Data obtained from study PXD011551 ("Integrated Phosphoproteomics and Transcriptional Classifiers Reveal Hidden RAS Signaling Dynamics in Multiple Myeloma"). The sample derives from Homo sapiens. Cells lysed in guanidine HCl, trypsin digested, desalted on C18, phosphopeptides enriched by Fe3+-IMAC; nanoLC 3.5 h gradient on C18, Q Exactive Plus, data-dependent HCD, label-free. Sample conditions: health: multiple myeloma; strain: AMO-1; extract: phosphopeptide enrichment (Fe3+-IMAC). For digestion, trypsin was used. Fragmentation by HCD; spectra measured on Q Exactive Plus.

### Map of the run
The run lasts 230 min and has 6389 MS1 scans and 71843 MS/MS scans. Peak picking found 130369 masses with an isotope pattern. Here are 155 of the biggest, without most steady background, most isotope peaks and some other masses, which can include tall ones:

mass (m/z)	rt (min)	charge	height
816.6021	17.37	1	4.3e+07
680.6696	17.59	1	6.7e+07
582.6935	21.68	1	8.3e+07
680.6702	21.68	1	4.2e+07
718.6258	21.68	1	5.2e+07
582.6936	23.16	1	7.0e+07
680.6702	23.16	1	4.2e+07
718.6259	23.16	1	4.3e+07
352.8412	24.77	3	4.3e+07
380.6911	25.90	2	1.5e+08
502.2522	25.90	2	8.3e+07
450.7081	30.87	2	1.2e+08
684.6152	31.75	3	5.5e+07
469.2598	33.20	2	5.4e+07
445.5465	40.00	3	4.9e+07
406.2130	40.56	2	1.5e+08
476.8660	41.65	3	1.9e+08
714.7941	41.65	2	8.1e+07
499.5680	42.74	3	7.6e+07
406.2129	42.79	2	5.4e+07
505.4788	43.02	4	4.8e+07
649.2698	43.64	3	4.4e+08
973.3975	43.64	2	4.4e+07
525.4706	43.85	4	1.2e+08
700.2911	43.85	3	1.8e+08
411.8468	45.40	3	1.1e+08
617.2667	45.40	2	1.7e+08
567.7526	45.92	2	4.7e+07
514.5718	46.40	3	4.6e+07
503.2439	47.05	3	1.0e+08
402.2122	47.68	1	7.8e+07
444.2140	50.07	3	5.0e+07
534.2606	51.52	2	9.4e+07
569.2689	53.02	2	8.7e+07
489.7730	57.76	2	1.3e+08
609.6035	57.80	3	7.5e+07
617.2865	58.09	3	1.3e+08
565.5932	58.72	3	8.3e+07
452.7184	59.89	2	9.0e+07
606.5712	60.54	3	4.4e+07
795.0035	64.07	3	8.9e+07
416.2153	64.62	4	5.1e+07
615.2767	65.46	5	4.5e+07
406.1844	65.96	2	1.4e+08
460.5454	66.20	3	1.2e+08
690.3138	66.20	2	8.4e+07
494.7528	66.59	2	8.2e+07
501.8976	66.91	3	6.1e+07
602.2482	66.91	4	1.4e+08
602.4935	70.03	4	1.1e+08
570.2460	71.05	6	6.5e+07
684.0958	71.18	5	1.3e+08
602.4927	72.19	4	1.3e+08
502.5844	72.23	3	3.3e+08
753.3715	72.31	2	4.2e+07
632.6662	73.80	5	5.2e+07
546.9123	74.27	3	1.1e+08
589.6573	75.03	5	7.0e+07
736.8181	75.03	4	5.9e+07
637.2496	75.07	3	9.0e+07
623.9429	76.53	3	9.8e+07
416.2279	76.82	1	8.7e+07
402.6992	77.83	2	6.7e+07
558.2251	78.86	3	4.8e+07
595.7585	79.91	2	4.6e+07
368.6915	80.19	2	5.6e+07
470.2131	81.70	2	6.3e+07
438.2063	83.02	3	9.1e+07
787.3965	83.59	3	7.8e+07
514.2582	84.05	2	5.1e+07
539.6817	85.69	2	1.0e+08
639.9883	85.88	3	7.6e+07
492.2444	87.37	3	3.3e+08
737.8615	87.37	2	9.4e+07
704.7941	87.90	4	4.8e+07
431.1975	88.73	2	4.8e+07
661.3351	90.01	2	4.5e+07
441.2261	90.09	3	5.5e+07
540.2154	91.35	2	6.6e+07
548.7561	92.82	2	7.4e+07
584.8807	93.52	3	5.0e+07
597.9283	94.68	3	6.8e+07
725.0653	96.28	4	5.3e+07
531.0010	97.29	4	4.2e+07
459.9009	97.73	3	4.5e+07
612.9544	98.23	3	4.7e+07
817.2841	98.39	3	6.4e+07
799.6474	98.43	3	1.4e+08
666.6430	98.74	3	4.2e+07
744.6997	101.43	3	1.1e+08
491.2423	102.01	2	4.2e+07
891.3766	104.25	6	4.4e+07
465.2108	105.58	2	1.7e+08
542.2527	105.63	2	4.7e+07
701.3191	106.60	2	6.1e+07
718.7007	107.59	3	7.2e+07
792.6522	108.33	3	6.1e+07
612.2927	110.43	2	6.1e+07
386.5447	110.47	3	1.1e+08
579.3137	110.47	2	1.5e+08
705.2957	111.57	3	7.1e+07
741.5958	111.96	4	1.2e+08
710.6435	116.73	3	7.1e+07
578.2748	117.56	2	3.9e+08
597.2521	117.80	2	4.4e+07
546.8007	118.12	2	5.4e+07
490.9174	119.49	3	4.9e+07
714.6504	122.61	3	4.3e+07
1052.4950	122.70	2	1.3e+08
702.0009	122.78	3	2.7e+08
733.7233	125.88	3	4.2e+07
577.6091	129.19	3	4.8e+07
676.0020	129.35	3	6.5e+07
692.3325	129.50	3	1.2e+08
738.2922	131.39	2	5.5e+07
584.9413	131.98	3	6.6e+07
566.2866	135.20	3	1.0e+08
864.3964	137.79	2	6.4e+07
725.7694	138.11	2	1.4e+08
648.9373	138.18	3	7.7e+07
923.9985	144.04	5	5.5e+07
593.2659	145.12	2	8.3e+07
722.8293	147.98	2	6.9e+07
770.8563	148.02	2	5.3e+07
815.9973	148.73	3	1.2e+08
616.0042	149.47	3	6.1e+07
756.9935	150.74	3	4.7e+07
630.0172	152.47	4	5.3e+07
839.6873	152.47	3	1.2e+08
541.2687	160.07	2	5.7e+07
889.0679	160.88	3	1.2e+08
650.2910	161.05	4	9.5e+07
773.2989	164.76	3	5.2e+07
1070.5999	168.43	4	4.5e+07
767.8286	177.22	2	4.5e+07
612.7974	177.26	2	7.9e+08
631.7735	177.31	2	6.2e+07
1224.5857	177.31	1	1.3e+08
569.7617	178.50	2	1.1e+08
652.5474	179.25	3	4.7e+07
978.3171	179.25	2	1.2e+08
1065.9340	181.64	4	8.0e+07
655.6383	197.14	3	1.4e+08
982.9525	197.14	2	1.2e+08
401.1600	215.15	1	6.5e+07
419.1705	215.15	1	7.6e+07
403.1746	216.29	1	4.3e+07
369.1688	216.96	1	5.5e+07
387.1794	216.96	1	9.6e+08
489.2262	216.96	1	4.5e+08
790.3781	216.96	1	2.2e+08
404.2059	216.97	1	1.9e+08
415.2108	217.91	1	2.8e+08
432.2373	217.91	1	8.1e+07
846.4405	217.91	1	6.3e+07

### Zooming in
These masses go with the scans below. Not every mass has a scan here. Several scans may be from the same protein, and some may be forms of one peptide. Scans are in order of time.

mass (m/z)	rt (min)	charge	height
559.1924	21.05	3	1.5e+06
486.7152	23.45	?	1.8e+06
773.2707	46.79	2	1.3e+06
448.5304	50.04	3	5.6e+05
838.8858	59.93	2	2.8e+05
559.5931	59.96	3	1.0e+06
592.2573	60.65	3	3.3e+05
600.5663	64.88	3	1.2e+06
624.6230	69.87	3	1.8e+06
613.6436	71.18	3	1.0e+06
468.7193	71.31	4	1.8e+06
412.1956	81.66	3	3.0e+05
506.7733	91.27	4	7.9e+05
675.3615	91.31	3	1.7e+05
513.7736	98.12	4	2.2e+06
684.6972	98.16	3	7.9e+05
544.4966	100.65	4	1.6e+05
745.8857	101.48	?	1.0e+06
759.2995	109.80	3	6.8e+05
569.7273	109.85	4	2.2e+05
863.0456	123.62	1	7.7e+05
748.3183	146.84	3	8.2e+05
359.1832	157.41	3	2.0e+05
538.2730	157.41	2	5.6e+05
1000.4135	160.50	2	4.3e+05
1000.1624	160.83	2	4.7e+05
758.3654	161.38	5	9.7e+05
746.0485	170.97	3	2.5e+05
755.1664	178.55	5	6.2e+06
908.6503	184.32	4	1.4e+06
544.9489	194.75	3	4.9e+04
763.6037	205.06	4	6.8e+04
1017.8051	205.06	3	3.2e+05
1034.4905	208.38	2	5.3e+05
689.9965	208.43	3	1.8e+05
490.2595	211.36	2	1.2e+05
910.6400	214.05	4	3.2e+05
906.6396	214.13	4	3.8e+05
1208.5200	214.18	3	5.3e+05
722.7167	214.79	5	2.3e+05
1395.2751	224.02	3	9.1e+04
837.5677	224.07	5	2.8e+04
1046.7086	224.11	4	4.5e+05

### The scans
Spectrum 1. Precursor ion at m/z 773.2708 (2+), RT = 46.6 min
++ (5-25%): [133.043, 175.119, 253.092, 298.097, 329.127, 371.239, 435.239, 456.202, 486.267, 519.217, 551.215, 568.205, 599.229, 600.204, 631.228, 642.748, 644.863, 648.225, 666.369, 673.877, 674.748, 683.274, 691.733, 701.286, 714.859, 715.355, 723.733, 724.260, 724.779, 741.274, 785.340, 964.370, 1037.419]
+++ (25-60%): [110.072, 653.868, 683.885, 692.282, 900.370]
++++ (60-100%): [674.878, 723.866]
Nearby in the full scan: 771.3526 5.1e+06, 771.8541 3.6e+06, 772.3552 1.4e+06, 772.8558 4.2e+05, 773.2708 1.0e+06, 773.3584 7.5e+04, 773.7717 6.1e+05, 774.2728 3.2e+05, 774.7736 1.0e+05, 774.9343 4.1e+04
What each peak is: 175.119 y1; 435.239 y3; 600.204 y9^2; 723.733 y11^2; 599.229 b5; 371.239 y3-64; 486.267 y4-64; 964.370 y8-98; 551.215 y9-98^2; 568.205 y9-64^2; 631.228 y10-98^2; 674.748 y11-98^2; 691.733 y11-64^2; 329.127 b3-18; 741.274 precursor-64^2; 110.072 imm. H; 133.043 imm. C(cam)
Ranking:
* VSC[Carbamidomethyl]HDS[Phospho]DDDIM[Oxidation]R (99%)
Source protein: Nucleolar protein 8 (NOL8, Q76FK4)

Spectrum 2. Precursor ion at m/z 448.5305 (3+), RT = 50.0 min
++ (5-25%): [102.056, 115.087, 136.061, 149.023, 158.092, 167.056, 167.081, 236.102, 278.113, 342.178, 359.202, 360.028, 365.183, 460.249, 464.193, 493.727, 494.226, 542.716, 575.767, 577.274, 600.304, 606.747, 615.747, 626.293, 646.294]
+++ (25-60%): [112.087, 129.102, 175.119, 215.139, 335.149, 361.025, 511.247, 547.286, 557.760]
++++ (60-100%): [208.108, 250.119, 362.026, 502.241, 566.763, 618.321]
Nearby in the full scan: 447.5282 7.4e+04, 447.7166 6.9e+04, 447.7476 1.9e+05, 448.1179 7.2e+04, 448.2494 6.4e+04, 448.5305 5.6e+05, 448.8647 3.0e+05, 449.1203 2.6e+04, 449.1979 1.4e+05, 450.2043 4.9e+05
What each peak is: 175.119 y1; 335.149 y2; 464.193 y3; 577.274 y4; 615.747 y9^2; 600.304 b5; 158.092 y1-17; 646.294 y5-98; 502.241 y8-98^2; 542.716 y8-17^2; 566.763 y9-98^2; 606.747 y9-18^2; 215.139 a2; 102.056 imm. E; 112.087 imm. R-17
Ranking:
* LENSRS[Phospho]LEC[Carbamidomethyl]R (65%)
* LENS[Phospho]RSLEC[Carbamidomethyl]R (30%)
Too few site-determining ions to place the modification firmly.
Source protein: EH domain-binding protein 1 (EHBP1, Q8NDI1)

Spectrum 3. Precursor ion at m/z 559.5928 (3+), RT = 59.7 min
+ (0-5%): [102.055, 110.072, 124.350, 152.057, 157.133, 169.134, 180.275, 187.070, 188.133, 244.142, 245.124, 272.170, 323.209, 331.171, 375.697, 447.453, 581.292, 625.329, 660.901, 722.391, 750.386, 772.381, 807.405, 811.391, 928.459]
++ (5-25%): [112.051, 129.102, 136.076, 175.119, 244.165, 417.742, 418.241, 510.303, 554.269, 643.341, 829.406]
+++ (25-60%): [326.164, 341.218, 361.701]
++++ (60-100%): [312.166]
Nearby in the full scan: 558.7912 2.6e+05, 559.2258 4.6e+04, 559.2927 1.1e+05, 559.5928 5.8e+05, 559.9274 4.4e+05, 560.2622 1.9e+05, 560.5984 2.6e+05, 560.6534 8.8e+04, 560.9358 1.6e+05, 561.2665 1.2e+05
What each peak is: 244.165 y2; 341.218 y3; 643.341 y7; 772.381 y8; 829.406 y9; 244.142 b2; 331.171 b3; 129.102 y1-18; 323.209 y3-18; 625.329 y7-18; 811.391 y9-18; 554.269 b6-98; 326.164 b7-98^2; 750.386 b8-98; 375.697 b8-98^2; 807.405 b9-98; 102.055 imm. E
Ranking:
* SRSPGS[Phospho]PVGEGTGSPPK (95%)
Source protein: Alpha-adducin (ADD1, P35611)

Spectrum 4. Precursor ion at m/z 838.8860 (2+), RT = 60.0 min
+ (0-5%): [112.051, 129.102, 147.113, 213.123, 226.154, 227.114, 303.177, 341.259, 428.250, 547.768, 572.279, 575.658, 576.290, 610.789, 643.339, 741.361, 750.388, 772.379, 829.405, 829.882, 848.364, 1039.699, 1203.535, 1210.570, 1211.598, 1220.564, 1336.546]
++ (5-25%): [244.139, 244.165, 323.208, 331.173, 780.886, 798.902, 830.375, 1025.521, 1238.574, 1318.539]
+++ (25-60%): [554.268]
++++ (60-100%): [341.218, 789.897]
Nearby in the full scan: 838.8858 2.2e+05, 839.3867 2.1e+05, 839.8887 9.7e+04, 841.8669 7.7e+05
The same neutral mass as scan 3, in a different charge state and at about the same time. Shared peaks include scan 3's b2, b3, y2, y3, y7, y8 and y9.
What each peak is: 147.113 y1; 244.165 y2; 341.218 y3; 428.250 y4; 643.339 y7; 772.379 y8; 829.405 y9; 1025.521 y11; 244.139 b2; 331.173 b3; 848.364 b8; 1336.546 b14; 129.102 y1-18; 226.154 y2-18; 323.208 y3-18; 576.290 y13-98^2; 227.114 b2-17; 554.268 b6-98; 750.388 b8-98; 547.768 b12-98^2; 1238.574 b14-98; 1318.539 b14-18; 303.177 a3; 789.897 precursor-98^2; 829.882 precursor-18^2; 830.375 precursor-17^2
Ranking:
* SRSPGS[Phospho]PVGEGTGSPPK (98%)
Source protein: Alpha-adducin (ADD1, P35611)

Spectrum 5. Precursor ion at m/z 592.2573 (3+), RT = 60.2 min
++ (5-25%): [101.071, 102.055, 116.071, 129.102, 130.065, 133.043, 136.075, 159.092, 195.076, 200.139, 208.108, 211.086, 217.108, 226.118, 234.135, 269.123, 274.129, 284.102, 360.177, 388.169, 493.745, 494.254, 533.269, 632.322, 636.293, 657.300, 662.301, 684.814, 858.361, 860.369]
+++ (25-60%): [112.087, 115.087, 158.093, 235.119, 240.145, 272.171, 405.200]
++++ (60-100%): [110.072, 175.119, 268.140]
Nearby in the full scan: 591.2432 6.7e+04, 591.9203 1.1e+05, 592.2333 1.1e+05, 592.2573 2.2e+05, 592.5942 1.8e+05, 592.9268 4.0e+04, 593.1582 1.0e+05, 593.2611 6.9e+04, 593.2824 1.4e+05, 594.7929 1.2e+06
What each peak is: none made
Ranking: unassigned

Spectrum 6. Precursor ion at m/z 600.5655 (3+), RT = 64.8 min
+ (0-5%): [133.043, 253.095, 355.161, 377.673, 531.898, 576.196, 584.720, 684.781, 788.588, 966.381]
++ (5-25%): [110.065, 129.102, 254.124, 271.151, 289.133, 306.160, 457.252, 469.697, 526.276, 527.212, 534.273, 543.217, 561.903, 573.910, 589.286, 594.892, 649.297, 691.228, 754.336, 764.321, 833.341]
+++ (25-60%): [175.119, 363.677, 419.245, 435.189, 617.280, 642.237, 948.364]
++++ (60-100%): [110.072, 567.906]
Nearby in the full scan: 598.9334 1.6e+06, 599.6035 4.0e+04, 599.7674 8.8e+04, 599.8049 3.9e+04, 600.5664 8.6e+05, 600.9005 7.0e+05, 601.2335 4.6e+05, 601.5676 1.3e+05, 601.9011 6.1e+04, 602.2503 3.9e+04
What each peak is: 175.119 y1; 306.160 y2; 419.245 y3; 534.273 y4; 649.297 y5; 764.321 y6; 271.151 b2; 457.252 b4; 617.280 b5; 754.336 b6; 377.673 b6^2; 435.189 b7^2; 576.196 b9^2; 691.228 b11^2; 289.133 y2-17; 833.341 y7-98; 948.364 y8-98; 543.217 y9-98^2; 254.124 b2-17; 469.697 b8-98^2; 527.212 b9-98^2; 584.720 b10-98^2; 642.237 b11-98^2; 589.286 a5; 567.906 precursor-98^3; 594.892 precursor-17^3; 253.095 int. HD; 110.072 imm. H; 133.043 imm. C(cam)
Ranking:
* NRVSC[Carbamidomethyl]HDS[Phospho]DDDIMR (99%)
Source protein: Nucleolar protein 8 (NOL8, Q76FK4)

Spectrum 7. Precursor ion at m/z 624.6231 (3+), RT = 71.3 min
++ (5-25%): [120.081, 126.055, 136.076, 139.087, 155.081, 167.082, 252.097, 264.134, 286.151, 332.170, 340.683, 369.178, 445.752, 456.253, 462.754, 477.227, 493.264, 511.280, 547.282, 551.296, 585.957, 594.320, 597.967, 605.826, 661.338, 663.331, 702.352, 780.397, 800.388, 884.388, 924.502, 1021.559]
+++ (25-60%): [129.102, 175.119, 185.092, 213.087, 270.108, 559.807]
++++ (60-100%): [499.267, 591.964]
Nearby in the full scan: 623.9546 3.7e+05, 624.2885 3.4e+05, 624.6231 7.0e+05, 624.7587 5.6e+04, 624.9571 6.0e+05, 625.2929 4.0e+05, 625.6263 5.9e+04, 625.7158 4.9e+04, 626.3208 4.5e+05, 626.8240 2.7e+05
What each peak is: 175.119 y1; 340.683 y5^2; 445.752 y7^2; 663.331 y5-17; 332.170 y5-17^2; 605.826 y11-98^2; 884.388 b8-98; 800.388 b14-98^2; 591.964 precursor-98^3; 136.076 imm. Y
Ranking:
* YDERPGPS[Phospho]PLPHRDR (90%)
Source protein: U1 small nuclear ribonucleoprotein 70 kDa (SNRNP70, P08621)

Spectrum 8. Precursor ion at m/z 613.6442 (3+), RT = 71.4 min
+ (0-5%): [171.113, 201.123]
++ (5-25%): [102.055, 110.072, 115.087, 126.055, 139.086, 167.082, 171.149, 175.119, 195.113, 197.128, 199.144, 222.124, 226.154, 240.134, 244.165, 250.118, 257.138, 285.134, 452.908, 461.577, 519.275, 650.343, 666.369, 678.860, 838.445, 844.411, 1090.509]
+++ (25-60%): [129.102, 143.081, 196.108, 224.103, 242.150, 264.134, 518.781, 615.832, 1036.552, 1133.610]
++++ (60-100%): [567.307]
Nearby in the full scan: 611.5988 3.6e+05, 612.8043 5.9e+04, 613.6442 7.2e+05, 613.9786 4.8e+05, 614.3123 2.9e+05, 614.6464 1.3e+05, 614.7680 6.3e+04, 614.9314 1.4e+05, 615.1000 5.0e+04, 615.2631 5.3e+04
What each peak is: 175.119 y1; 666.369 y5; 838.445 y7; 1036.552 y9; 518.781 y9^2; 1133.610 y10; 567.307 y10^2; 615.832 y11^2; 143.081 b2; 242.150 b3; 650.343 y12-98^2; 115.087 a2; 171.113 int. AV; 171.149 int. VV-28; 195.113 int. PP; 199.144 int. VV; 201.123 int. VT; 102.055 imm. E; 110.072 imm. H
Ranking:
* AAVVTS[Phospho]PPPTTAPHKER (98%)
Source protein: Alpha-adducin (ADD1, P35611)

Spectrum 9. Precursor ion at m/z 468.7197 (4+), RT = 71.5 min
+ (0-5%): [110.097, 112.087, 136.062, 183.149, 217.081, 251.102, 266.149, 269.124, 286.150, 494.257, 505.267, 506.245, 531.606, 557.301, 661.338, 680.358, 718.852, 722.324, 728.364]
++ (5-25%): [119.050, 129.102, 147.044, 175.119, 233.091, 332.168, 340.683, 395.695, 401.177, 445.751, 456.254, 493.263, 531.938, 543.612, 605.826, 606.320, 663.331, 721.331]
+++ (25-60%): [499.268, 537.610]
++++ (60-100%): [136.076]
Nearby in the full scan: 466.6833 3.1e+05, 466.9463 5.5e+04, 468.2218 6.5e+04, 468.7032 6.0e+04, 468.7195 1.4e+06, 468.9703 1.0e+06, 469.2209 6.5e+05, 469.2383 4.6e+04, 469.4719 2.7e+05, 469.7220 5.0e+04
Same neutral mass as scan 7, in a different charge state and at about the same time. Shared peaks include that scan's y1, y5^2 and y7^2.
What each peak is: 175.119 y1; 680.358 y5; 340.683 y5^2; 445.751 y7^2; 663.331 y5-17; 332.168 y5-17^2; 557.301 y10-98^2; 605.826 y11-98^2; 251.102 a2; 286.150 int. ER; 401.177 int. DER; 506.245 int. PHRD; 112.087 imm. R-17; 136.076 imm. Y
Ranking:
* YDERPGPS[Phospho]PLPHRDR (90%)
Source protein: U1 small nuclear ribonucleoprotein 70 kDa (SNRNP70, P08621)

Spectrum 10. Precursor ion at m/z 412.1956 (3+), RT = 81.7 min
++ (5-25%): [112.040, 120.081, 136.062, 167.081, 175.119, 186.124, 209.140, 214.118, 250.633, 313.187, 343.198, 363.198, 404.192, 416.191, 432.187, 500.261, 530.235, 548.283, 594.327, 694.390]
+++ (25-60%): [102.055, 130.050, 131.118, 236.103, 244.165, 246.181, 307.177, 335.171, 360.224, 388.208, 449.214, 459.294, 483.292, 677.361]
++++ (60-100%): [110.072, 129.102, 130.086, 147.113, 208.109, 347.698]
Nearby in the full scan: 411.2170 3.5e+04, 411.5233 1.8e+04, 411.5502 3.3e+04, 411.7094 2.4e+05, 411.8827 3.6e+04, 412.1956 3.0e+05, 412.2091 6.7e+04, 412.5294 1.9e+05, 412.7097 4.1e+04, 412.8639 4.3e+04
What each peak is: 175.119 y1; 363.198 y3; 500.261 y4; 250.633 y4^2; 307.177 y5^2; 209.140 a2; 110.072 imm. H; 120.081 imm. F
Ranking:
* HVFS[Phospho]AIHSTR (60%)
* EEMDRAVAEGK (10%)
Another sequence also explains some of the peaks.
Source protein: Phosphorylase b kinase regulatory subunit alpha, liver isoform (PHKA2, P46019), if the peptide is right

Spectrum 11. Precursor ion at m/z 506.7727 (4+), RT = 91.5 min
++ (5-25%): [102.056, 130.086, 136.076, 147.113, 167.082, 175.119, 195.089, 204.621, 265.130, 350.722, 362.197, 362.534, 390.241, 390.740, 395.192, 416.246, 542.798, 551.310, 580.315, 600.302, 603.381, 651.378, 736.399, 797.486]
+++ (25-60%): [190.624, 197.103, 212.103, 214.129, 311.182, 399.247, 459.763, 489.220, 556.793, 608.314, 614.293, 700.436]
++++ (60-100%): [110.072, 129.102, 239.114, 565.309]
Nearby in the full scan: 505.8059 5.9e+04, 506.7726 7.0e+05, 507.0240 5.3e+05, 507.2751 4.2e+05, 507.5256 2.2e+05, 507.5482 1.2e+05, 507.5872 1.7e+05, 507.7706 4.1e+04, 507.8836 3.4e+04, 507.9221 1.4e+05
What each peak is: 147.113 y1; 603.381 y5; 700.436 y6; 350.722 y6^2; 797.486 y7; 399.247 y7^2; 214.129 b2; 311.182 b3; 204.621 b4^2; 608.314 b6; 614.293 b11^2; 129.102 y1-18; 130.086 y1-17; 390.241 y7-18^2; 197.103 b2-17; 416.246 b8-18^2; 459.763 b9-98^2; 565.309 b11-98^2; 580.315 a6; 212.103 int. PN; 395.192 int. PPAE; 651.378 int. PPNLTK; 102.056 imm. E
Ranking:
* GRPPAEKLS[Phospho]PNPPNLTKK (99%)
Source protein: SWI/SNF-related matrix-associated actin-dependent regulator of chromatin subfamily A member 4 (SMARCA4, P51532)

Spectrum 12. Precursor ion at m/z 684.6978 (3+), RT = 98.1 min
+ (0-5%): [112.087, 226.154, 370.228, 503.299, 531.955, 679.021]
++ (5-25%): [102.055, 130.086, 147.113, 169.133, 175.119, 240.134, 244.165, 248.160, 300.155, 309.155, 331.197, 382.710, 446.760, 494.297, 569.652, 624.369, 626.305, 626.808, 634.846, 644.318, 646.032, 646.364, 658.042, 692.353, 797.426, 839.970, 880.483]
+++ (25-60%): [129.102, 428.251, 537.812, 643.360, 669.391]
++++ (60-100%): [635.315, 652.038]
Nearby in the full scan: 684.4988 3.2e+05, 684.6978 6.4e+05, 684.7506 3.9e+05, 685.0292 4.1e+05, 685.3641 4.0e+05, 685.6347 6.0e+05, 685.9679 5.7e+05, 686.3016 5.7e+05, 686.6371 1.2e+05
What each peak is: 147.113 y1; 248.160 y2; 669.391 y6; 880.483 y8; 370.228 b3; 382.710 b7^2; 446.760 b8^2; 503.299 b9^2; 635.315 b11^2; 692.353 b12^2; 129.102 y1-18; 130.086 y1-17; 494.297 b9-18^2; 537.812 b10-98^2; 626.808 b11-17^2; 643.360 b12-98^2; 797.426 b15-98^2; 652.038 precursor-98^3; 679.021 precursor-17^3; 309.155 int. PNP; 102.055 imm. E; 112.087 imm. R-17
Ranking:
* RGRPPAEKLS[Phospho]PNPPNLTK (99%)
Source protein: SWI/SNF-related matrix-associated actin-dependent regulator of chromatin subfamily A member 4 (SMARCA4, P51532)

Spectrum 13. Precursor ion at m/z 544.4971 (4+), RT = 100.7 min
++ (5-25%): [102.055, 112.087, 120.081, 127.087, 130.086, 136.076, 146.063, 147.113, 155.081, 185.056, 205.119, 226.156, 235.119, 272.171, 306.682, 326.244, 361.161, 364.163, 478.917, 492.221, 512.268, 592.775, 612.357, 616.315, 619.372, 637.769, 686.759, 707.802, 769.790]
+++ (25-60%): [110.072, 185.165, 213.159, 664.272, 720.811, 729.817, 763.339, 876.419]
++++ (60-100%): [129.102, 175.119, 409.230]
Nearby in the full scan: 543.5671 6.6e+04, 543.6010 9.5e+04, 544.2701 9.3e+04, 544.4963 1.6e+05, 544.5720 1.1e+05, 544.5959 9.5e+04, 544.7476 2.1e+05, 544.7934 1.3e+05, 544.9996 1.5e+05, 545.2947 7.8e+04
What each peak is: 175.119 y1; 409.230 y3; 205.119 y3^2; 619.372 y5; 686.759 b11^2; 637.769 b11-98^2; 729.817 b13-98^2; 102.055 imm. E; 110.072 imm. H; 112.087 imm. R-17; 136.076 imm. Y
Ranking:
* DDTS[Phospho]RYDERPGPSPLPHR (30%)
* DDT[Phospho]SRYDERPGPSPLPHR (20%)
* DDTSRY[Phospho]DERPGPSPLPHR (5%)
Too few site-determining ions to place the modification firmly.
Source protein: U1 small nuclear ribonucleoprotein 70 kDa (SNRNP70, P08621), if the peptide is right

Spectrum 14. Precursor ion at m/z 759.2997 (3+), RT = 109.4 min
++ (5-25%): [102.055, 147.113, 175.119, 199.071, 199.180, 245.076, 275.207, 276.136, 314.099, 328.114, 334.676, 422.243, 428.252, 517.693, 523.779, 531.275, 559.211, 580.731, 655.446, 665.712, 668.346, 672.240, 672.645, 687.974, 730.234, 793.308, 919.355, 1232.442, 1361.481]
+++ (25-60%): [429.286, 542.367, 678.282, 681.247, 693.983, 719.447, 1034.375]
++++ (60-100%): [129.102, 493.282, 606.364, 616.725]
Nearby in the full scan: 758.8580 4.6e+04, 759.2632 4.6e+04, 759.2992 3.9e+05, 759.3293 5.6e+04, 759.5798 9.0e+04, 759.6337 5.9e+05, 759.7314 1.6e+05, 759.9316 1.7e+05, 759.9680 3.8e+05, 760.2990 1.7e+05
What each peak is: 147.113 y1; 275.207 y2; 422.243 y3; 493.282 y4; 606.364 y5; 719.447 y6; 678.282 b5; 793.308 b6; 129.102 y1-18; 542.367 y5-64; 655.446 y6-64; 523.779 y9-98^2; 919.355 b8-98; 1034.375 b9-98; 517.693 b9-98^2; 665.712 b11-98^2; 730.234 b12-98^2; 102.055 imm. E
Ranking:
* NDREYDS[Phospho]GDT[Phospho]DEIIAM[Oxidation]KK (99%)
Source protein: Nucleolar protein 8 (NOL8, Q76FK4)

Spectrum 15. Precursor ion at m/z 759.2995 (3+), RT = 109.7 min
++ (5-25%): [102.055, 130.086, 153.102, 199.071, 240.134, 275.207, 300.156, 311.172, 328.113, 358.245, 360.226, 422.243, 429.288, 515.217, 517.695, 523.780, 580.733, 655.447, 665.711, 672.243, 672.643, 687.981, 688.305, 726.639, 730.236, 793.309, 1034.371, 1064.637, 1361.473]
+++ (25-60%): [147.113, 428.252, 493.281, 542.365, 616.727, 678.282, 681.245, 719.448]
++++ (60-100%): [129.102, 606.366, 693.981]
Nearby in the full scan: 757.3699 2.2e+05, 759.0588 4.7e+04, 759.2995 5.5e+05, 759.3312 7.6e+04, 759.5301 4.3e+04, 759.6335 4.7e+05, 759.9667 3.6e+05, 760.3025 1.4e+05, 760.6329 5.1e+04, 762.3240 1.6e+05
Same precursor as scan 14 and at about the same time. Recurring here: scan 14's b5, b6, y1, y2, y3, y4, y5 and y6.
What each peak is: 147.113 y1; 275.207 y2; 422.243 y3; 493.281 y4; 606.366 y5; 719.448 y6; 360.226 y6^2; 515.217 b4; 678.282 b5; 793.309 b6; 129.102 y1-18; 130.086 y1-17; 358.245 y3-64; 542.365 y5-64; 655.447 y6-64; 523.780 y9-98^2; 1034.371 b9-98; 517.695 b9-98^2; 665.711 b11-98^2; 730.236 b12-98^2; 726.639 precursor-98^3; 102.055 imm. E
Ranking:
* NDREYDS[Phospho]GDT[Phospho]DEIIAM[Oxidation]KK (99%)
Source protein: Nucleolar protein 8 (NOL8, Q76FK4)

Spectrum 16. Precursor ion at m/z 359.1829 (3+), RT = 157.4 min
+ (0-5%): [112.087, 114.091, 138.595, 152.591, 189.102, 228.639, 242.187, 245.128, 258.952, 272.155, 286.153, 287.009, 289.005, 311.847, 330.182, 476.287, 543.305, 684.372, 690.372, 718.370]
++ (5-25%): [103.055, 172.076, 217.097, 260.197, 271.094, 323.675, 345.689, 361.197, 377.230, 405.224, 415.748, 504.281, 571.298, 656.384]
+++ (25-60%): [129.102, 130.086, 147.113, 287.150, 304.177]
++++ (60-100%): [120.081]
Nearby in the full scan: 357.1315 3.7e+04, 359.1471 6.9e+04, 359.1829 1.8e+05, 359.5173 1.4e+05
What each peak is: 147.113 y1; 260.197 y2; 304.177 b2; 152.591 b2^2; 405.224 b3; 129.102 y1-18; 130.086 y1-17; 242.187 y2-18; 476.287 y4-98; 415.748 y7-98^2; 287.150 b2-17; 571.298 b5-98; 286.153 b5-98^2; 718.370 b6-98; 377.230 a3; 112.087 imm. R-17; 120.081 imm. F
Ranking:
* FRTPS[Phospho]FLK (95%)
Source protein: Alpha-adducin (ADD1, P35611) (or a close relative)

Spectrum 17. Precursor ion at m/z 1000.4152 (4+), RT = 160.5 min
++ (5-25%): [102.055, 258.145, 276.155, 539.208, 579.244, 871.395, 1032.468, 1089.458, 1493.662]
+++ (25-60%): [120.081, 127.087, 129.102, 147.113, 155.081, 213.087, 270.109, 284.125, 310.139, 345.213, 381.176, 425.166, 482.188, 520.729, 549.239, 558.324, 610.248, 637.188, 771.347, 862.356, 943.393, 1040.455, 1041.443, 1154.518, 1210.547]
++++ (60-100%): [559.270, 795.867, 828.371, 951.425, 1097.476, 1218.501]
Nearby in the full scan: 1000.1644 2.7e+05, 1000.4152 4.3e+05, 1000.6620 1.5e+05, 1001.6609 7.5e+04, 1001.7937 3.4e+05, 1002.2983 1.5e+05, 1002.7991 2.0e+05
What each peak is: 147.113 y1; 276.155 y2; 559.270 y5; 771.347 y7; 828.371 y8; 943.393 y9; 1040.455 y10; 520.729 y10^2; 1097.476 y11; 549.239 y11^2; 1210.547 y12; 1493.662 y15; 795.867 y16^2; 871.395 b9; 1089.458 b11; 1218.501 b12; 129.102 y1-18; 258.145 y2-18; 102.055 a1; 127.087 int. GP-28; 155.081 int. GP; 213.087 int. PD; 270.109 int. DGP; 284.125 int. DAP; 310.139 int. PPD; 381.176 int. DAPP; 425.166 int. PPDD; 482.188 int. PPDDG; 539.208 int. PDGPDG; 637.188 int. PS[Phospho]EAGD
Ranking:
* EELRGGGGDM[Oxidation]AEPS[Phospho]EAGDAPPDDGPPGELGPDGPDGPEEK at M+2 (90%)
Source protein: U1 small nuclear ribonucleoprotein 70 kDa (SNRNP70, P08621)

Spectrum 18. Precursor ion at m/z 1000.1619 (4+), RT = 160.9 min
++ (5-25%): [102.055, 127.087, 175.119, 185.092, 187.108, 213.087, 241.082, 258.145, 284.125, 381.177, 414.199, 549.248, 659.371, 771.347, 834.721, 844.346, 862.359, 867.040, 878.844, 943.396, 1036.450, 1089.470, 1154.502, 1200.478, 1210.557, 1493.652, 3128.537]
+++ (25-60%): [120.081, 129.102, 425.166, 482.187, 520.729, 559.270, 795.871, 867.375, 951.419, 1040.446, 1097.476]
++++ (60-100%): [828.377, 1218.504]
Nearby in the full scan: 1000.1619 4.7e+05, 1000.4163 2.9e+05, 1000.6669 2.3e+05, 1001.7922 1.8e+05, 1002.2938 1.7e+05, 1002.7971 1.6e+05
What each peak is: 559.270 y5; 771.347 y7; 828.377 y8; 943.396 y9; 1040.446 y10; 520.729 y10^2; 1097.476 y11; 549.248 y11^2; 1210.557 y12; 1493.652 y15; 795.871 y16^2; 1036.450 y21^2; 1089.470 b11; 1218.504 b12; 129.102 y1-18; 258.145 y2-18; 241.082 b2-18; 1154.502 b12-64; 1200.478 b12-18; 878.844 b18-98^2; 102.055 a1; 185.092 int. PD-28; 213.087 int. PD; 284.125 int. DAP; 381.177 int. DAPP; 425.166 int. PPDD; 482.187 int. PPDDG
Ranking:
* EELRGGGGDM[Oxidation]AEPS[Phospho]EAGDAPPDDGPPGELGPDGPDGPEEK at M+1 (90%)
Source protein: U1 small nuclear ribonucleoprotein 70 kDa (SNRNP70, P08621)

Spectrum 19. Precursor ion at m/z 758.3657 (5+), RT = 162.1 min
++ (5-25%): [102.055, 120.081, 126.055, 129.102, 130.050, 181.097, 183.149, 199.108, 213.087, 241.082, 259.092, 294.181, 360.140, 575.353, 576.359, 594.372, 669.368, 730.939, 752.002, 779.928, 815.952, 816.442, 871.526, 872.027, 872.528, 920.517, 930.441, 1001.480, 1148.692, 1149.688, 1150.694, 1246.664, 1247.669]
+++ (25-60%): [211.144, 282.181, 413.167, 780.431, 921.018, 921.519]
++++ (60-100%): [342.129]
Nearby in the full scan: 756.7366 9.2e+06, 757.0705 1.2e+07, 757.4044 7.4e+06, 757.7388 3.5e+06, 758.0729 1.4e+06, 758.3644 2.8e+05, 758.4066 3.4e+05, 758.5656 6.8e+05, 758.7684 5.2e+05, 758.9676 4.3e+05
What each peak is: 669.368 y7; 930.441 y9; 1001.480 y10; 129.102 y1-18; 102.055 imm. E; 120.081 imm. F
Ranking:
* AAIPPPVYEEQDRPRS[Phospho]PTGPSNSFLANM[Oxidation]GGTVAHK (30%)
* AAIPPPVYEEQDRPRSPTGPSNS[Phospho]FLANM[Oxidation]GGTVAHK (10%)
* AAIPPPVYEEQDRPRSPTGPS[Phospho]NSFLANM[Oxidation]GGTVAHK (10%)
* AAIPPPVY[Phospho]EEQDRPRSPTGPSNSFLANM[Oxidation]GGTVAHK (5%)
Too few site-determining ions to place the modification firmly.
Source protein: Splicing factor 45 (RBM17, Q96I25), if the peptide is right

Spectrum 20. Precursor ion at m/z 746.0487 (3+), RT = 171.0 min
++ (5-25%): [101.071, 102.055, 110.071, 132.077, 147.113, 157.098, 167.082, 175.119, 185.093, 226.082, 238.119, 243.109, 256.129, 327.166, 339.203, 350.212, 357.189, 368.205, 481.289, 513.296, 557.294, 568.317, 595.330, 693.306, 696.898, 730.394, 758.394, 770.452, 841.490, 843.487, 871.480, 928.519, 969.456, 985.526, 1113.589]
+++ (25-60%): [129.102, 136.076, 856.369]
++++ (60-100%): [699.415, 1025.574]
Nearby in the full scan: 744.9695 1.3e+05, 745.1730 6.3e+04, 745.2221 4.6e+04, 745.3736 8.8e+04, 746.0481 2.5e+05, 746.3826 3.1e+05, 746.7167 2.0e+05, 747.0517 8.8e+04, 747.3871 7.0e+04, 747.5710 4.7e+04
What each peak is: 175.119 y1; 699.415 y6; 350.212 y6^2; 770.452 y7; 841.490 y8; 928.519 y9; 1025.574 y10; 513.296 y10^2; 693.306 b6; 856.369 b7; 969.456 b8; 568.317 y11-18^2; 368.205 b4-98; 481.289 b5-98; 595.330 b6-98; 758.394 b7-98; 871.480 b8-98; 985.526 b9-98; 1113.589 b10-98; 557.294 b10-98^2; 157.098 int. PS-28; 167.082 int. PS-18; 185.093 int. PS; 238.119 int. PSA-18; 243.109 int. NQ; 256.129 int. PSA; 327.166 int. PSAA; 339.203 int. PLQ; 101.071 imm. Q; 136.076 imm. Y
Ranking:
* RAAS[Phospho]LNYLNQPSAAPLQVSR (99%)
Source protein: Kinesin light chain 4 (KLC4, Q9NSK0)

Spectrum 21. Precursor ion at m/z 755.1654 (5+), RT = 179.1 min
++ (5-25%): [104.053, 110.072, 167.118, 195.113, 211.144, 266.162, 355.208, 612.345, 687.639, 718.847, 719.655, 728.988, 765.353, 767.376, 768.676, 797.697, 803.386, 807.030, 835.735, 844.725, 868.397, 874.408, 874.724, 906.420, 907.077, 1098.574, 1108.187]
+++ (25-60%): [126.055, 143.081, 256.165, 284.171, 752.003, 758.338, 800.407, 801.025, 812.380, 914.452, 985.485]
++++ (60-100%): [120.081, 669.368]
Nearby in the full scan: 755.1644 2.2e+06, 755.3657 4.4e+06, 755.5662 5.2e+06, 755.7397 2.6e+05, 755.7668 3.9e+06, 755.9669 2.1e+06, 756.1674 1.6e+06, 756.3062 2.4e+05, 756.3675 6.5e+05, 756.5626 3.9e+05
What each peak is: 284.171 y2; 355.208 y3; 612.345 y6; 669.368 y7; 800.407 y8; 914.452 y9; 985.485 y10; 1098.574 y11; 767.376 y15^2; 1108.187 y30^3; 143.081 b2; 256.165 b3; 266.162 y2-18; 167.118 int. PP-28; 195.113 int. PP; 211.144 int. IP; 104.053 imm. M; 110.072 imm. H; 120.081 imm. F
Ranking:
* AAIPPPVYEEQDRPRS[Phospho]PTGPSNSFLANMGGTVAHK (65%)
* AAIPPPVYEEQDRPRSPT[Phospho]GPSNSFLANMGGTVAHK (10%)
* AAIPPPVYEEQDRPRSPTGPS[Phospho]NSFLANMGGTVAHK (5%)
Too few site-determining ions to place the modification firmly.
Source protein: Splicing factor 45 (RBM17, Q96I25)

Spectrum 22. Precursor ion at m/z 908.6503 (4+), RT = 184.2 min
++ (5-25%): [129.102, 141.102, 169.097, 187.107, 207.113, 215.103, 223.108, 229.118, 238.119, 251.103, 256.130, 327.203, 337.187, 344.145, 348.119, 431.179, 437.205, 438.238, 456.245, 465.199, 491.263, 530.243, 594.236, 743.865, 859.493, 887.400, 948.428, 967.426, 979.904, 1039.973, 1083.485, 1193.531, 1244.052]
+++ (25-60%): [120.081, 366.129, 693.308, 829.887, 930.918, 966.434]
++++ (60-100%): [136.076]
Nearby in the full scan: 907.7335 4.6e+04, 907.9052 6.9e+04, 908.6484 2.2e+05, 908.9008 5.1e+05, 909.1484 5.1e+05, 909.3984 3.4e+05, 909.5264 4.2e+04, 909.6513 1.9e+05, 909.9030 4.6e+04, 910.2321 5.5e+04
What each peak is: 979.904 y17^2; 251.103 b2; 366.129 b3; 465.199 b4; 594.236 b5; 693.308 b6; 948.428 b9; 129.102 y1-18; 491.263 y4-98; 743.865 y13-98^2; 829.887 y15-98^2; 887.400 y16-98^2; 930.918 y17-98^2; 966.434 y18-98^2; 1039.973 y19-98^2; 1083.485 y20-98^2; 1193.531 y22-98^2; 1244.052 y23-98^2; 348.119 b3-18; 223.108 a2; 437.205 a4; 141.102 int. PA-28; 169.097 int. PA; 187.107 int. SV; 215.103 int. DV; 229.118 int. VE; 238.119 int. PAS-18; 256.130 int. PAS; 344.145 int. DVE; 431.179 int. SDVE; 456.245 int. PASVT; 120.081 imm. F; 136.076 imm. Y
Ranking:
* YSDVEVPASVTGYSFASDGDSGTC[Carbamidomethyl]SPLRHS[Phospho]FQK (55%)
* YSDVEVPASVTGYSFASDGDSGTC[Carbamidomethyl]S[Phospho]PLRHSFQK (30%)
* YSDVEVPASVTGYSFASDGDS[Phospho]GTC[Carbamidomethyl]SPLRHSFQK (5%)
Too few site-determining ions to place the modification firmly.
Source protein: Alpha-adducin (ADD1, P35611)

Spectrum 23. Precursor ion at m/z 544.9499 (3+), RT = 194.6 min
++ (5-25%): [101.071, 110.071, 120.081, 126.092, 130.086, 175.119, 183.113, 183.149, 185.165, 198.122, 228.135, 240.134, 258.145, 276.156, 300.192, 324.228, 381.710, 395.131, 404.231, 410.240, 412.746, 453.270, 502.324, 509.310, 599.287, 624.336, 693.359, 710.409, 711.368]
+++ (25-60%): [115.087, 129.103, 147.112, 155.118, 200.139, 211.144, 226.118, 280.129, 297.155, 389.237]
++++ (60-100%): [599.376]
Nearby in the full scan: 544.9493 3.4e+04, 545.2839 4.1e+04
What each peak is: 147.112 y1; 276.156 y2; 389.237 y3; 502.324 y4; 599.376 y5; 300.192 y5^2; 412.746 y7^2; 395.131 b3; 129.103 y1-18; 130.086 y1-17; 258.145 y2-18; 710.409 y6-17; 404.231 y7-17^2; 183.113 b2-98; 297.155 b3-98; 410.240 b4-98; 509.310 b5-98; 624.336 b6-98; 711.368 b7-98; 183.149 int. PL-28; 198.122 int. PQ-28; 200.139 int. LN-28; 211.144 int. PL; 226.118 int. PQ; 228.135 int. LN; 324.228 int. PLL; 453.270 int. PLLE; 101.071 imm. Q
Ranking:
* S[Phospho]LNLVDSPQPLLEK (90%)
Source protein: Phosphorylase b kinase regulatory subunit alpha, liver isoform (PHKA2, P46019)

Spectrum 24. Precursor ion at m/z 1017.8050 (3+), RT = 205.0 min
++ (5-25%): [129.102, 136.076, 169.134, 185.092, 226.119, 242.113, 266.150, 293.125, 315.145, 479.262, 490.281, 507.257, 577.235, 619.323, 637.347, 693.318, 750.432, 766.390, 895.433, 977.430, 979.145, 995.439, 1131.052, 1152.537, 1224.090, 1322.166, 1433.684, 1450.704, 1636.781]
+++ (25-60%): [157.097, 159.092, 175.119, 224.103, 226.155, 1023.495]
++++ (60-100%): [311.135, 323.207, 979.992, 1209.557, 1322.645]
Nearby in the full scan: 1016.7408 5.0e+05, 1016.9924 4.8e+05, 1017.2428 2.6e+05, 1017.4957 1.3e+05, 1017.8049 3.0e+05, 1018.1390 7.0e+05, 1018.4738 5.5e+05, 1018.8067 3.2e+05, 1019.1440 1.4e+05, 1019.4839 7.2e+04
What each peak is: 175.119 y1; 490.281 y4; 619.323 y5; 766.390 y6; 895.433 y7; 1023.495 y8; 1152.537 y9; 1209.557 y10; 1322.645 y11; 1450.704 y12; 1636.781 y13; 979.992 y16^2; 1131.052 y20^2; 1224.090 y22^2; 185.092 b2; 242.113 b3; 1433.684 y12-17; 224.103 b3-18; 311.135 b4-98; 507.257 b6-98; 693.318 b8-98; 995.439 b12-98; 157.097 a2; 226.155 int. PK; 315.145 int. WQ; 323.207 int. PPK; 637.347 int. PPKWQ; 750.432 int. PPKWQI; 159.092 imm. W
Ranking:
* SPGS[Phospho]PVGEGTGSPPKWQIGEQEFEALMR (95%)
Source protein: Alpha-adducin (ADD1, P35611)

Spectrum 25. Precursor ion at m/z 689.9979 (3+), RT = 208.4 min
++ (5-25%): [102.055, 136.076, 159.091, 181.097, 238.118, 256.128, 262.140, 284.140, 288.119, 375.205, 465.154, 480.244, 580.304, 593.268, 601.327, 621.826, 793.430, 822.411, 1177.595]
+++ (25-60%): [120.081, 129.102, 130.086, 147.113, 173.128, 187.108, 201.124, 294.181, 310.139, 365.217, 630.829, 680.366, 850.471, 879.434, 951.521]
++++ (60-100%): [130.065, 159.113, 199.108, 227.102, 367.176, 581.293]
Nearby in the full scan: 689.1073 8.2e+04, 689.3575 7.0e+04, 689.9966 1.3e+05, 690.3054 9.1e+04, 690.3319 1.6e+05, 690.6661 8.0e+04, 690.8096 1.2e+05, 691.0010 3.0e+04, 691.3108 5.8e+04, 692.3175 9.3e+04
What each peak is: 147.113 y1; 294.181 y2; 365.217 y3; 480.244 y4; 581.293 y5; 680.366 y6; 850.471 y8; 951.521 y9; 1177.595 y11; 201.124 b2; 129.102 y1-18; 130.086 y1-17; 580.304 y11-18^2; 630.829 y12-98^2; 173.128 a2; 199.108 int. PE-28; 227.102 int. PE; 284.140 int. PW; 288.119 int. ETG; 465.154 int. PWT[Phospho]; 102.055 imm. E; 120.081 imm. F; 159.091 imm. W
Ranking:
* LSPEPWT[Phospho]PETGLVTDAFK (95%)
Source protein: Fatty acid CoA ligase Acsl3 (ACSL3, O95573) (or a close relative)

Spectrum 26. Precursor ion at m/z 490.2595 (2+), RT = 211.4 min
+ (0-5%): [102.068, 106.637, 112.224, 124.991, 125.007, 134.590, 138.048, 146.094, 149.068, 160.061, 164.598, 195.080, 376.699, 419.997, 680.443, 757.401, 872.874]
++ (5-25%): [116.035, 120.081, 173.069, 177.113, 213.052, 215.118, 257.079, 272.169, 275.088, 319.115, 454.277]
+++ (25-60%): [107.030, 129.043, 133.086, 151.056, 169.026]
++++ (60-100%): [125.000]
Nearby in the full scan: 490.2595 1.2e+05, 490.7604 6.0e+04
What each peak is: none made
Ranking: none found

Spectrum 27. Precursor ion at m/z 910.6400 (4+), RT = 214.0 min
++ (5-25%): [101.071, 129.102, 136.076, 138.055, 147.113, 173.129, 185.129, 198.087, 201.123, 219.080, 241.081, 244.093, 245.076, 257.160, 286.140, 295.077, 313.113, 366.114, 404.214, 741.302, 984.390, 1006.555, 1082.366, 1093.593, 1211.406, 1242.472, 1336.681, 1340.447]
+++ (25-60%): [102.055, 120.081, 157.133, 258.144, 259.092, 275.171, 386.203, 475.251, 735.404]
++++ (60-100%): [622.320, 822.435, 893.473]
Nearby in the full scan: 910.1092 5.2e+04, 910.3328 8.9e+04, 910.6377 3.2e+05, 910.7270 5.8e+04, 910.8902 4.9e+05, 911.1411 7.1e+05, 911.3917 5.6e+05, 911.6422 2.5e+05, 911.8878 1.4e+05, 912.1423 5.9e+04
What each peak is: 147.113 y1; 275.171 y2; 404.214 y3; 475.251 y4; 622.320 y5; 735.404 y6; 822.435 y7; 893.473 y8; 1006.555 y9; 1093.593 y10; 1336.681 y12; 185.129 b2; 1082.366 b10; 1211.406 b11; 1340.447 b12; 129.102 y1-18; 257.160 y2-18; 258.144 y2-17; 386.203 y3-18; 741.302 b8-98; 984.390 b10-98; 1242.472 b12-98; 157.133 a2; 173.129 int. SL-28; 201.123 int. SL; 219.080 int. AM[Oxidation]; 241.081 int. EE-18; 244.093 int. EN; 245.076 int. ED; 259.092 int. EE; 286.140 int. LGD; 295.077 int. M[Oxidation]M[Oxidation]; 366.114 int. AM[Oxidation]M[Oxidation]; 101.071 imm. Q; 102.055 imm. E; 120.081 imm. F
Ranking:
* ALGGEDS[Phospho]ENEEELGDEAM[Oxidation]M[Oxidation]ALDQSLASLFAEQK (99%)
Source protein: Myb-binding protein 1A (MYBBP1A, Q9BQG0)

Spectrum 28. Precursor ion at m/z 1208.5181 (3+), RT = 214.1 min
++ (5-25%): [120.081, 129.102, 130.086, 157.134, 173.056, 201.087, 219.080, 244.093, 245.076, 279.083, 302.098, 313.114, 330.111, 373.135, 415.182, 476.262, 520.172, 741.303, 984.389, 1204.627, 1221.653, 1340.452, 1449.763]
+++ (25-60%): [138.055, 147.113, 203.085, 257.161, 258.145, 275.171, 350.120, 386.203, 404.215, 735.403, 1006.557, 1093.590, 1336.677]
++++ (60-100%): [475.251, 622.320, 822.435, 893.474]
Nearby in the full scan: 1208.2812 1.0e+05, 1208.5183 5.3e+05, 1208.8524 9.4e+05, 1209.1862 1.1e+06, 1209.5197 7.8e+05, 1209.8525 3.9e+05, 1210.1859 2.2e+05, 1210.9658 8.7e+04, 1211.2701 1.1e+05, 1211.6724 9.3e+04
Compared with scan 27, the neutral mass is about 16.00 Da lighter. Shared peaks include that scan's y4, y5, y6, y7, y8, y9, y10 and y12.
What each peak is: 147.113 y1; 275.171 y2; 404.215 y3; 475.251 y4; 622.320 y5; 735.403 y6; 822.435 y7; 893.474 y8; 1006.557 y9; 1093.590 y10; 1221.653 y11; 1336.677 y12; 1449.763 y13; 1340.452 b12; 129.102 y1-18; 130.086 y1-17; 257.161 y2-18; 258.145 y2-17; 386.203 y3-18; 1204.627 y11-17; 741.303 b8-98; 984.389 b10-98; 157.134 a2; 173.056 int. GD; 201.087 int. EA; 203.085 int. AM; 219.080 int. M[Oxidation]A; 244.093 int. EN; 245.076 int. ED; 279.083 int. MM[Oxidation]; 302.098 int. GED; 350.120 int. AMM[Oxidation]; 373.135 int. ENE; 415.182 int. ELGD; 120.081 imm. F
Ranking:
* ALGGEDS[Phospho]ENEEELGDEAMM[Oxidation]ALDQSLASLFAEQK (50%)
* ALGGEDS[Phospho]ENEEELGDEAM[Oxidation]MALDQSLASLFAEQK (45%)
Too few site-determining ions to place the modification firmly.
Source protein: Myb-binding protein 1A (MYBBP1A, Q9BQG0)

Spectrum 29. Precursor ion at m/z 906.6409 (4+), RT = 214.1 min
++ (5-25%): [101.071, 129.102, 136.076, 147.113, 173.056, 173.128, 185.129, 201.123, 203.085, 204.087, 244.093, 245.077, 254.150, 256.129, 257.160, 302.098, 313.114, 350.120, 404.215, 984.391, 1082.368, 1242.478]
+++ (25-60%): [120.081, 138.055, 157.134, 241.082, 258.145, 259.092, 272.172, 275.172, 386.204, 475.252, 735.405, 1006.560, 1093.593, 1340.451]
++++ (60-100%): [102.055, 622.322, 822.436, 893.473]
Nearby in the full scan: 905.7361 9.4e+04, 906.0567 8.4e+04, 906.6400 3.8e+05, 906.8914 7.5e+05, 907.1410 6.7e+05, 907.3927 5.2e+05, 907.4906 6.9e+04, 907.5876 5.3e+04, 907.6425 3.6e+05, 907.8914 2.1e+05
What each peak is: 147.113 y1; 275.172 y2; 404.215 y3; 475.252 y4; 622.322 y5; 735.405 y6; 822.436 y7; 893.473 y8; 1006.560 y9; 1093.593 y10; 185.129 b2; 1082.368 b10; 1340.451 b12; 129.102 y1-18; 257.160 y2-18; 258.145 y2-17; 386.204 y3-18; 984.391 b10-98; 1242.478 b12-98; 157.134 a2; 173.056 int. GD; 173.128 int. SL-28; 201.123 int. SL; 203.085 int. AM; 241.082 int. EE-18; 244.093 int. EN; 245.077 int. ED; 259.092 int. EE; 302.098 int. GED; 350.120 int. AMM[Oxidation]; 101.071 imm. Q; 102.055 imm. E; 120.081 imm. F
Ranking:
* ALGGEDS[Phospho]ENEEELGDEAMM[Oxidation]ALDQSLASLFAEQK (45%)
* ALGGEDS[Phospho]ENEEELGDEAM[Oxidation]MALDQSLASLFAEQK (45%)
Too few site-determining ions to place the modification firmly.
Source protein: Myb-binding protein 1A (MYBBP1A, Q9BQG0)

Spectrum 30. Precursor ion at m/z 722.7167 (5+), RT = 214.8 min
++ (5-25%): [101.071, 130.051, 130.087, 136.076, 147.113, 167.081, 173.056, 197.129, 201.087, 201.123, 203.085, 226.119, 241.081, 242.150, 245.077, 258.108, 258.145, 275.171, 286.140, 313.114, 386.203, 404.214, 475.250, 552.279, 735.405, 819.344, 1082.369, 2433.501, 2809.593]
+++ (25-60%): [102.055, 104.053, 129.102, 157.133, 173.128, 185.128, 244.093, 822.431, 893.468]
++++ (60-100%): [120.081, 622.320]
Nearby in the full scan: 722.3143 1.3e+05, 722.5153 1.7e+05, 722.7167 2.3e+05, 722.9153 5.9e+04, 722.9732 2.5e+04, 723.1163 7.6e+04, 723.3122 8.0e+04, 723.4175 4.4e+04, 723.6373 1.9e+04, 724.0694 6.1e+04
What each peak is: 147.113 y1; 275.171 y2; 404.214 y3; 475.250 y4; 622.320 y5; 735.405 y6; 822.431 y7; 893.468 y8; 185.128 b2; 242.150 b3; 1082.369 b10; 129.102 y1-18; 130.087 y1-17; 258.145 y2-17; 386.203 y3-18; 157.133 a2; 173.056 int. GD; 173.128 int. SL-28; 201.087 int. EA; 201.123 int. SL; 203.085 int. AM; 244.093 int. EN; 245.077 int. ED; 258.108 int. EQ; 286.140 int. LGD; 101.071 imm. Q; 102.055 imm. E; 104.053 imm. M; 120.081 imm. F
Ranking:
* ALGGEDS[Phospho]ENEEELGDEAMMALDQSLASLFAEQK at M+2 (65%)
* ALGGEDSENEEELGDEAMMALDQS[Phospho]LASLFAEQK at M+2 (20%)
Too few site-determining ions to place the modification firmly.
Source protein: Myb-binding protein 1A (MYBBP1A, Q9BQG0)

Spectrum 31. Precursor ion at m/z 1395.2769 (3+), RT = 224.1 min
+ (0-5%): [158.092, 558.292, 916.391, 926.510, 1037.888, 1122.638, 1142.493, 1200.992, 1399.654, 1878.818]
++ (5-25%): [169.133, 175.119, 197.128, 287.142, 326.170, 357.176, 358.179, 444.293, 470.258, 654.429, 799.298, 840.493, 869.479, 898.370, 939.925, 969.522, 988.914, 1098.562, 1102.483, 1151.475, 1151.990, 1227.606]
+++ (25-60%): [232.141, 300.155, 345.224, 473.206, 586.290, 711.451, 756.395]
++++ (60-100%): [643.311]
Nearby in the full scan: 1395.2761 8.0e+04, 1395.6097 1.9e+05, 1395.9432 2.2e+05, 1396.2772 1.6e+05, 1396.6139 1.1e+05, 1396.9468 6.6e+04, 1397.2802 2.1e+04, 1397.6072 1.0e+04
What each peak is: 175.119 y1; 232.141 y2; 345.224 y3; 444.293 y4; 654.429 y6; 711.451 y7; 840.493 y8; 1037.888 y18^2; 287.142 b2; 358.179 b3; 473.206 b4; 586.290 b5; 643.311 b6; 756.395 b7; 869.479 b8; 158.092 y1-17; 988.914 y18-98^2; 558.292 a5; 169.133 int. VP-28; 197.128 int. VP; 300.155 int. LAD; 326.170 int. EVP; 357.176 int. ADLG
Ranking:
* [Acetyl]-MLADLGLIGTIGEDDEVPVEPES[Phospho]DS[Phospho]GDEEEEGPIVLGR (90%)
Source protein: Probable ATP-dependent RNA helicase DDX27 (DDX27, Q96GQ7)

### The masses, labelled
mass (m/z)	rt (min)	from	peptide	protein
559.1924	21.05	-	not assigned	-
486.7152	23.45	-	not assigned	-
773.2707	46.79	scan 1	VSC[Carbamidomethyl]HDS[Phospho]DDDIM[Oxidation]R	NOL8
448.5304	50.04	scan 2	LENSRS[Phospho]LEC[Carbamidomethyl]R (site uncertain)	EHBP1
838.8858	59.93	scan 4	SRSPGS[Phospho]PVGEGTGSPPK	ADD1
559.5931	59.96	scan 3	SRSPGS[Phospho]PVGEGTGSPPK	ADD1
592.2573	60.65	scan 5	not assigned	-
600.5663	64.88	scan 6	NRVSC[Carbamidomethyl]HDS[Phospho]DDDIMR	NOL8
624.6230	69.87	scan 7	YDERPGPS[Phospho]PLPHRDR	SNRNP70
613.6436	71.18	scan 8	AAVVTS[Phospho]PPPTTAPHKER	ADD1
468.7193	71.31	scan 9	YDERPGPS[Phospho]PLPHRDR	SNRNP70
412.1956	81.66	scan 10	HVFS[Phospho]AIHSTR (uncertain)	PHKA2, if the peptide is right
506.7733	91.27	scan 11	GRPPAEKLS[Phospho]PNPPNLTKK	SMARCA4
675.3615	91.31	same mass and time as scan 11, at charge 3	GRPPAEKLS[Phospho]PNPPNLTKK	SMARCA4
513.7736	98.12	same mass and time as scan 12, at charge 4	RGRPPAEKLS[Phospho]PNPPNLTK	SMARCA4
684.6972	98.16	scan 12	RGRPPAEKLS[Phospho]PNPPNLTK	SMARCA4
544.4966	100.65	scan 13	DDTS[Phospho]RYDERPGPSPLPHR (only a guess)	SNRNP70, if the peptide is right
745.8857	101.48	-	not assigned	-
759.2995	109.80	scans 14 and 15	NDREYDS[Phospho]GDT[Phospho]DEIIAM[Oxidation]KK	NOL8
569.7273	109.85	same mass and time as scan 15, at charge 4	NDREYDS[Phospho]GDT[Phospho]DEIIAM[Oxidation]KK	NOL8
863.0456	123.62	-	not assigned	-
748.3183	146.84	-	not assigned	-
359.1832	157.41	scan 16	FRTPS[Phospho]FLK	ADD1 (or a close relative)
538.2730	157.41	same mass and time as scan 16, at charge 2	FRTPS[Phospho]FLK	ADD1 (or a close relative)
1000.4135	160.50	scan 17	EELRGGGGDM[Oxidation]AEPS[Phospho]EAGDAPPDDGPPGELGPDGPDGPEEK at M+2	SNRNP70
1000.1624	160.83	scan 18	EELRGGGGDM[Oxidation]AEPS[Phospho]EAGDAPPDDGPPGELGPDGPDGPEEK at M+1	SNRNP70
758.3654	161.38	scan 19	AAIPPPVYEEQDRPRS[Phospho]PTGPSNSFLANM[Oxidation]GGTVAHK (only a guess)	RBM17, if the peptide is right
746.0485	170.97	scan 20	RAAS[Phospho]LNYLNQPSAAPLQVSR	KLC4
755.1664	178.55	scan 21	AAIPPPVYEEQDRPRS[Phospho]PTGPSNSFLANMGGTVAHK (site uncertain)	RBM17
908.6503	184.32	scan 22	YSDVEVPASVTGYSFASDGDSGTC[Carbamidomethyl]SPLRHS[Phospho]FQK (site uncertain)	ADD1
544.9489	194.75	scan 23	S[Phospho]LNLVDSPQPLLEK	PHKA2
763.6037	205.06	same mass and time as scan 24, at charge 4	SPGS[Phospho]PVGEGTGSPPKWQIGEQEFEALMR	ADD1
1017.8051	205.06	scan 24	SPGS[Phospho]PVGEGTGSPPKWQIGEQEFEALMR	ADD1
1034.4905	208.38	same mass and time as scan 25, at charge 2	LSPEPWT[Phospho]PETGLVTDAFK	ACSL3 (or a close relative)
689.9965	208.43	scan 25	LSPEPWT[Phospho]PETGLVTDAFK	ACSL3 (or a close relative)
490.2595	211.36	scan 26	not assigned	-
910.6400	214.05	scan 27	ALGGEDS[Phospho]ENEEELGDEAM[Oxidation]M[Oxidation]ALDQSLASLFAEQK	MYBBP1A
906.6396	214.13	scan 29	ALGGEDS[Phospho]ENEEELGDEAMM[Oxidation]ALDQSLASLFAEQK (site uncertain)	MYBBP1A
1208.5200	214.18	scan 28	ALGGEDS[Phospho]ENEEELGDEAMM[Oxidation]ALDQSLASLFAEQK (site uncertain)	MYBBP1A
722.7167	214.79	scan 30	ALGGEDS[Phospho]ENEEELGDEAMMALDQSLASLFAEQK at M+2 (site uncertain)	MYBBP1A
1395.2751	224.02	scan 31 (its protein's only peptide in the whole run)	[Acetyl]-MLADLGLIGTIGEDDEVPVEPES[Phospho]DS[Phospho]GDEEEEGPIVLGR	DDX27 (rests on one peptide)
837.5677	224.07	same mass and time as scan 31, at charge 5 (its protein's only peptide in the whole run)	[Acetyl]-MLADLGLIGTIGEDDEVPVEPES[Phospho]DS[Phospho]GDEEEEGPIVLGR	DDX27 (rests on one peptide)
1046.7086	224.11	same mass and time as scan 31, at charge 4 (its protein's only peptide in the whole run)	[Acetyl]-MLADLGLIGTIGEDDEVPVEPES[Phospho]DS[Phospho]GDEEEEGPIVLGR	DDX27 (rests on one peptide)

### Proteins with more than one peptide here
- Scans 1, 6, 14 and 15: 3 peptides of Nucleolar protein 8 (NOL8, Q76FK4). These scans cover residues 358-389 of its 1167 residues.
- Scans 3, 4, 8, 16, 22 and 24: 5 peptides of Alpha-adducin (ADD1, P35611). These scans cover residues 7-23, 353-382, 407-439 and 722-729 of its 737 residues. 1 of the peptides could also come from a close relative.
- Scans 7, 9, 17 and 18: 2 peptides of U1 small nuclear ribonucleoprotein 70 kDa (SNRNP70, P08621). These scans cover residues 219-233 and 307-346 of its 437 residues. Scan 13 may belong here too.
- Scans 11 and 12: 2 peptides of SWI/SNF-related matrix-associated actin-dependent regulator of chromatin subfamily A member 4 (SMARCA4, P51532). These scans cover residues 1443-1461 of its 1647 residues.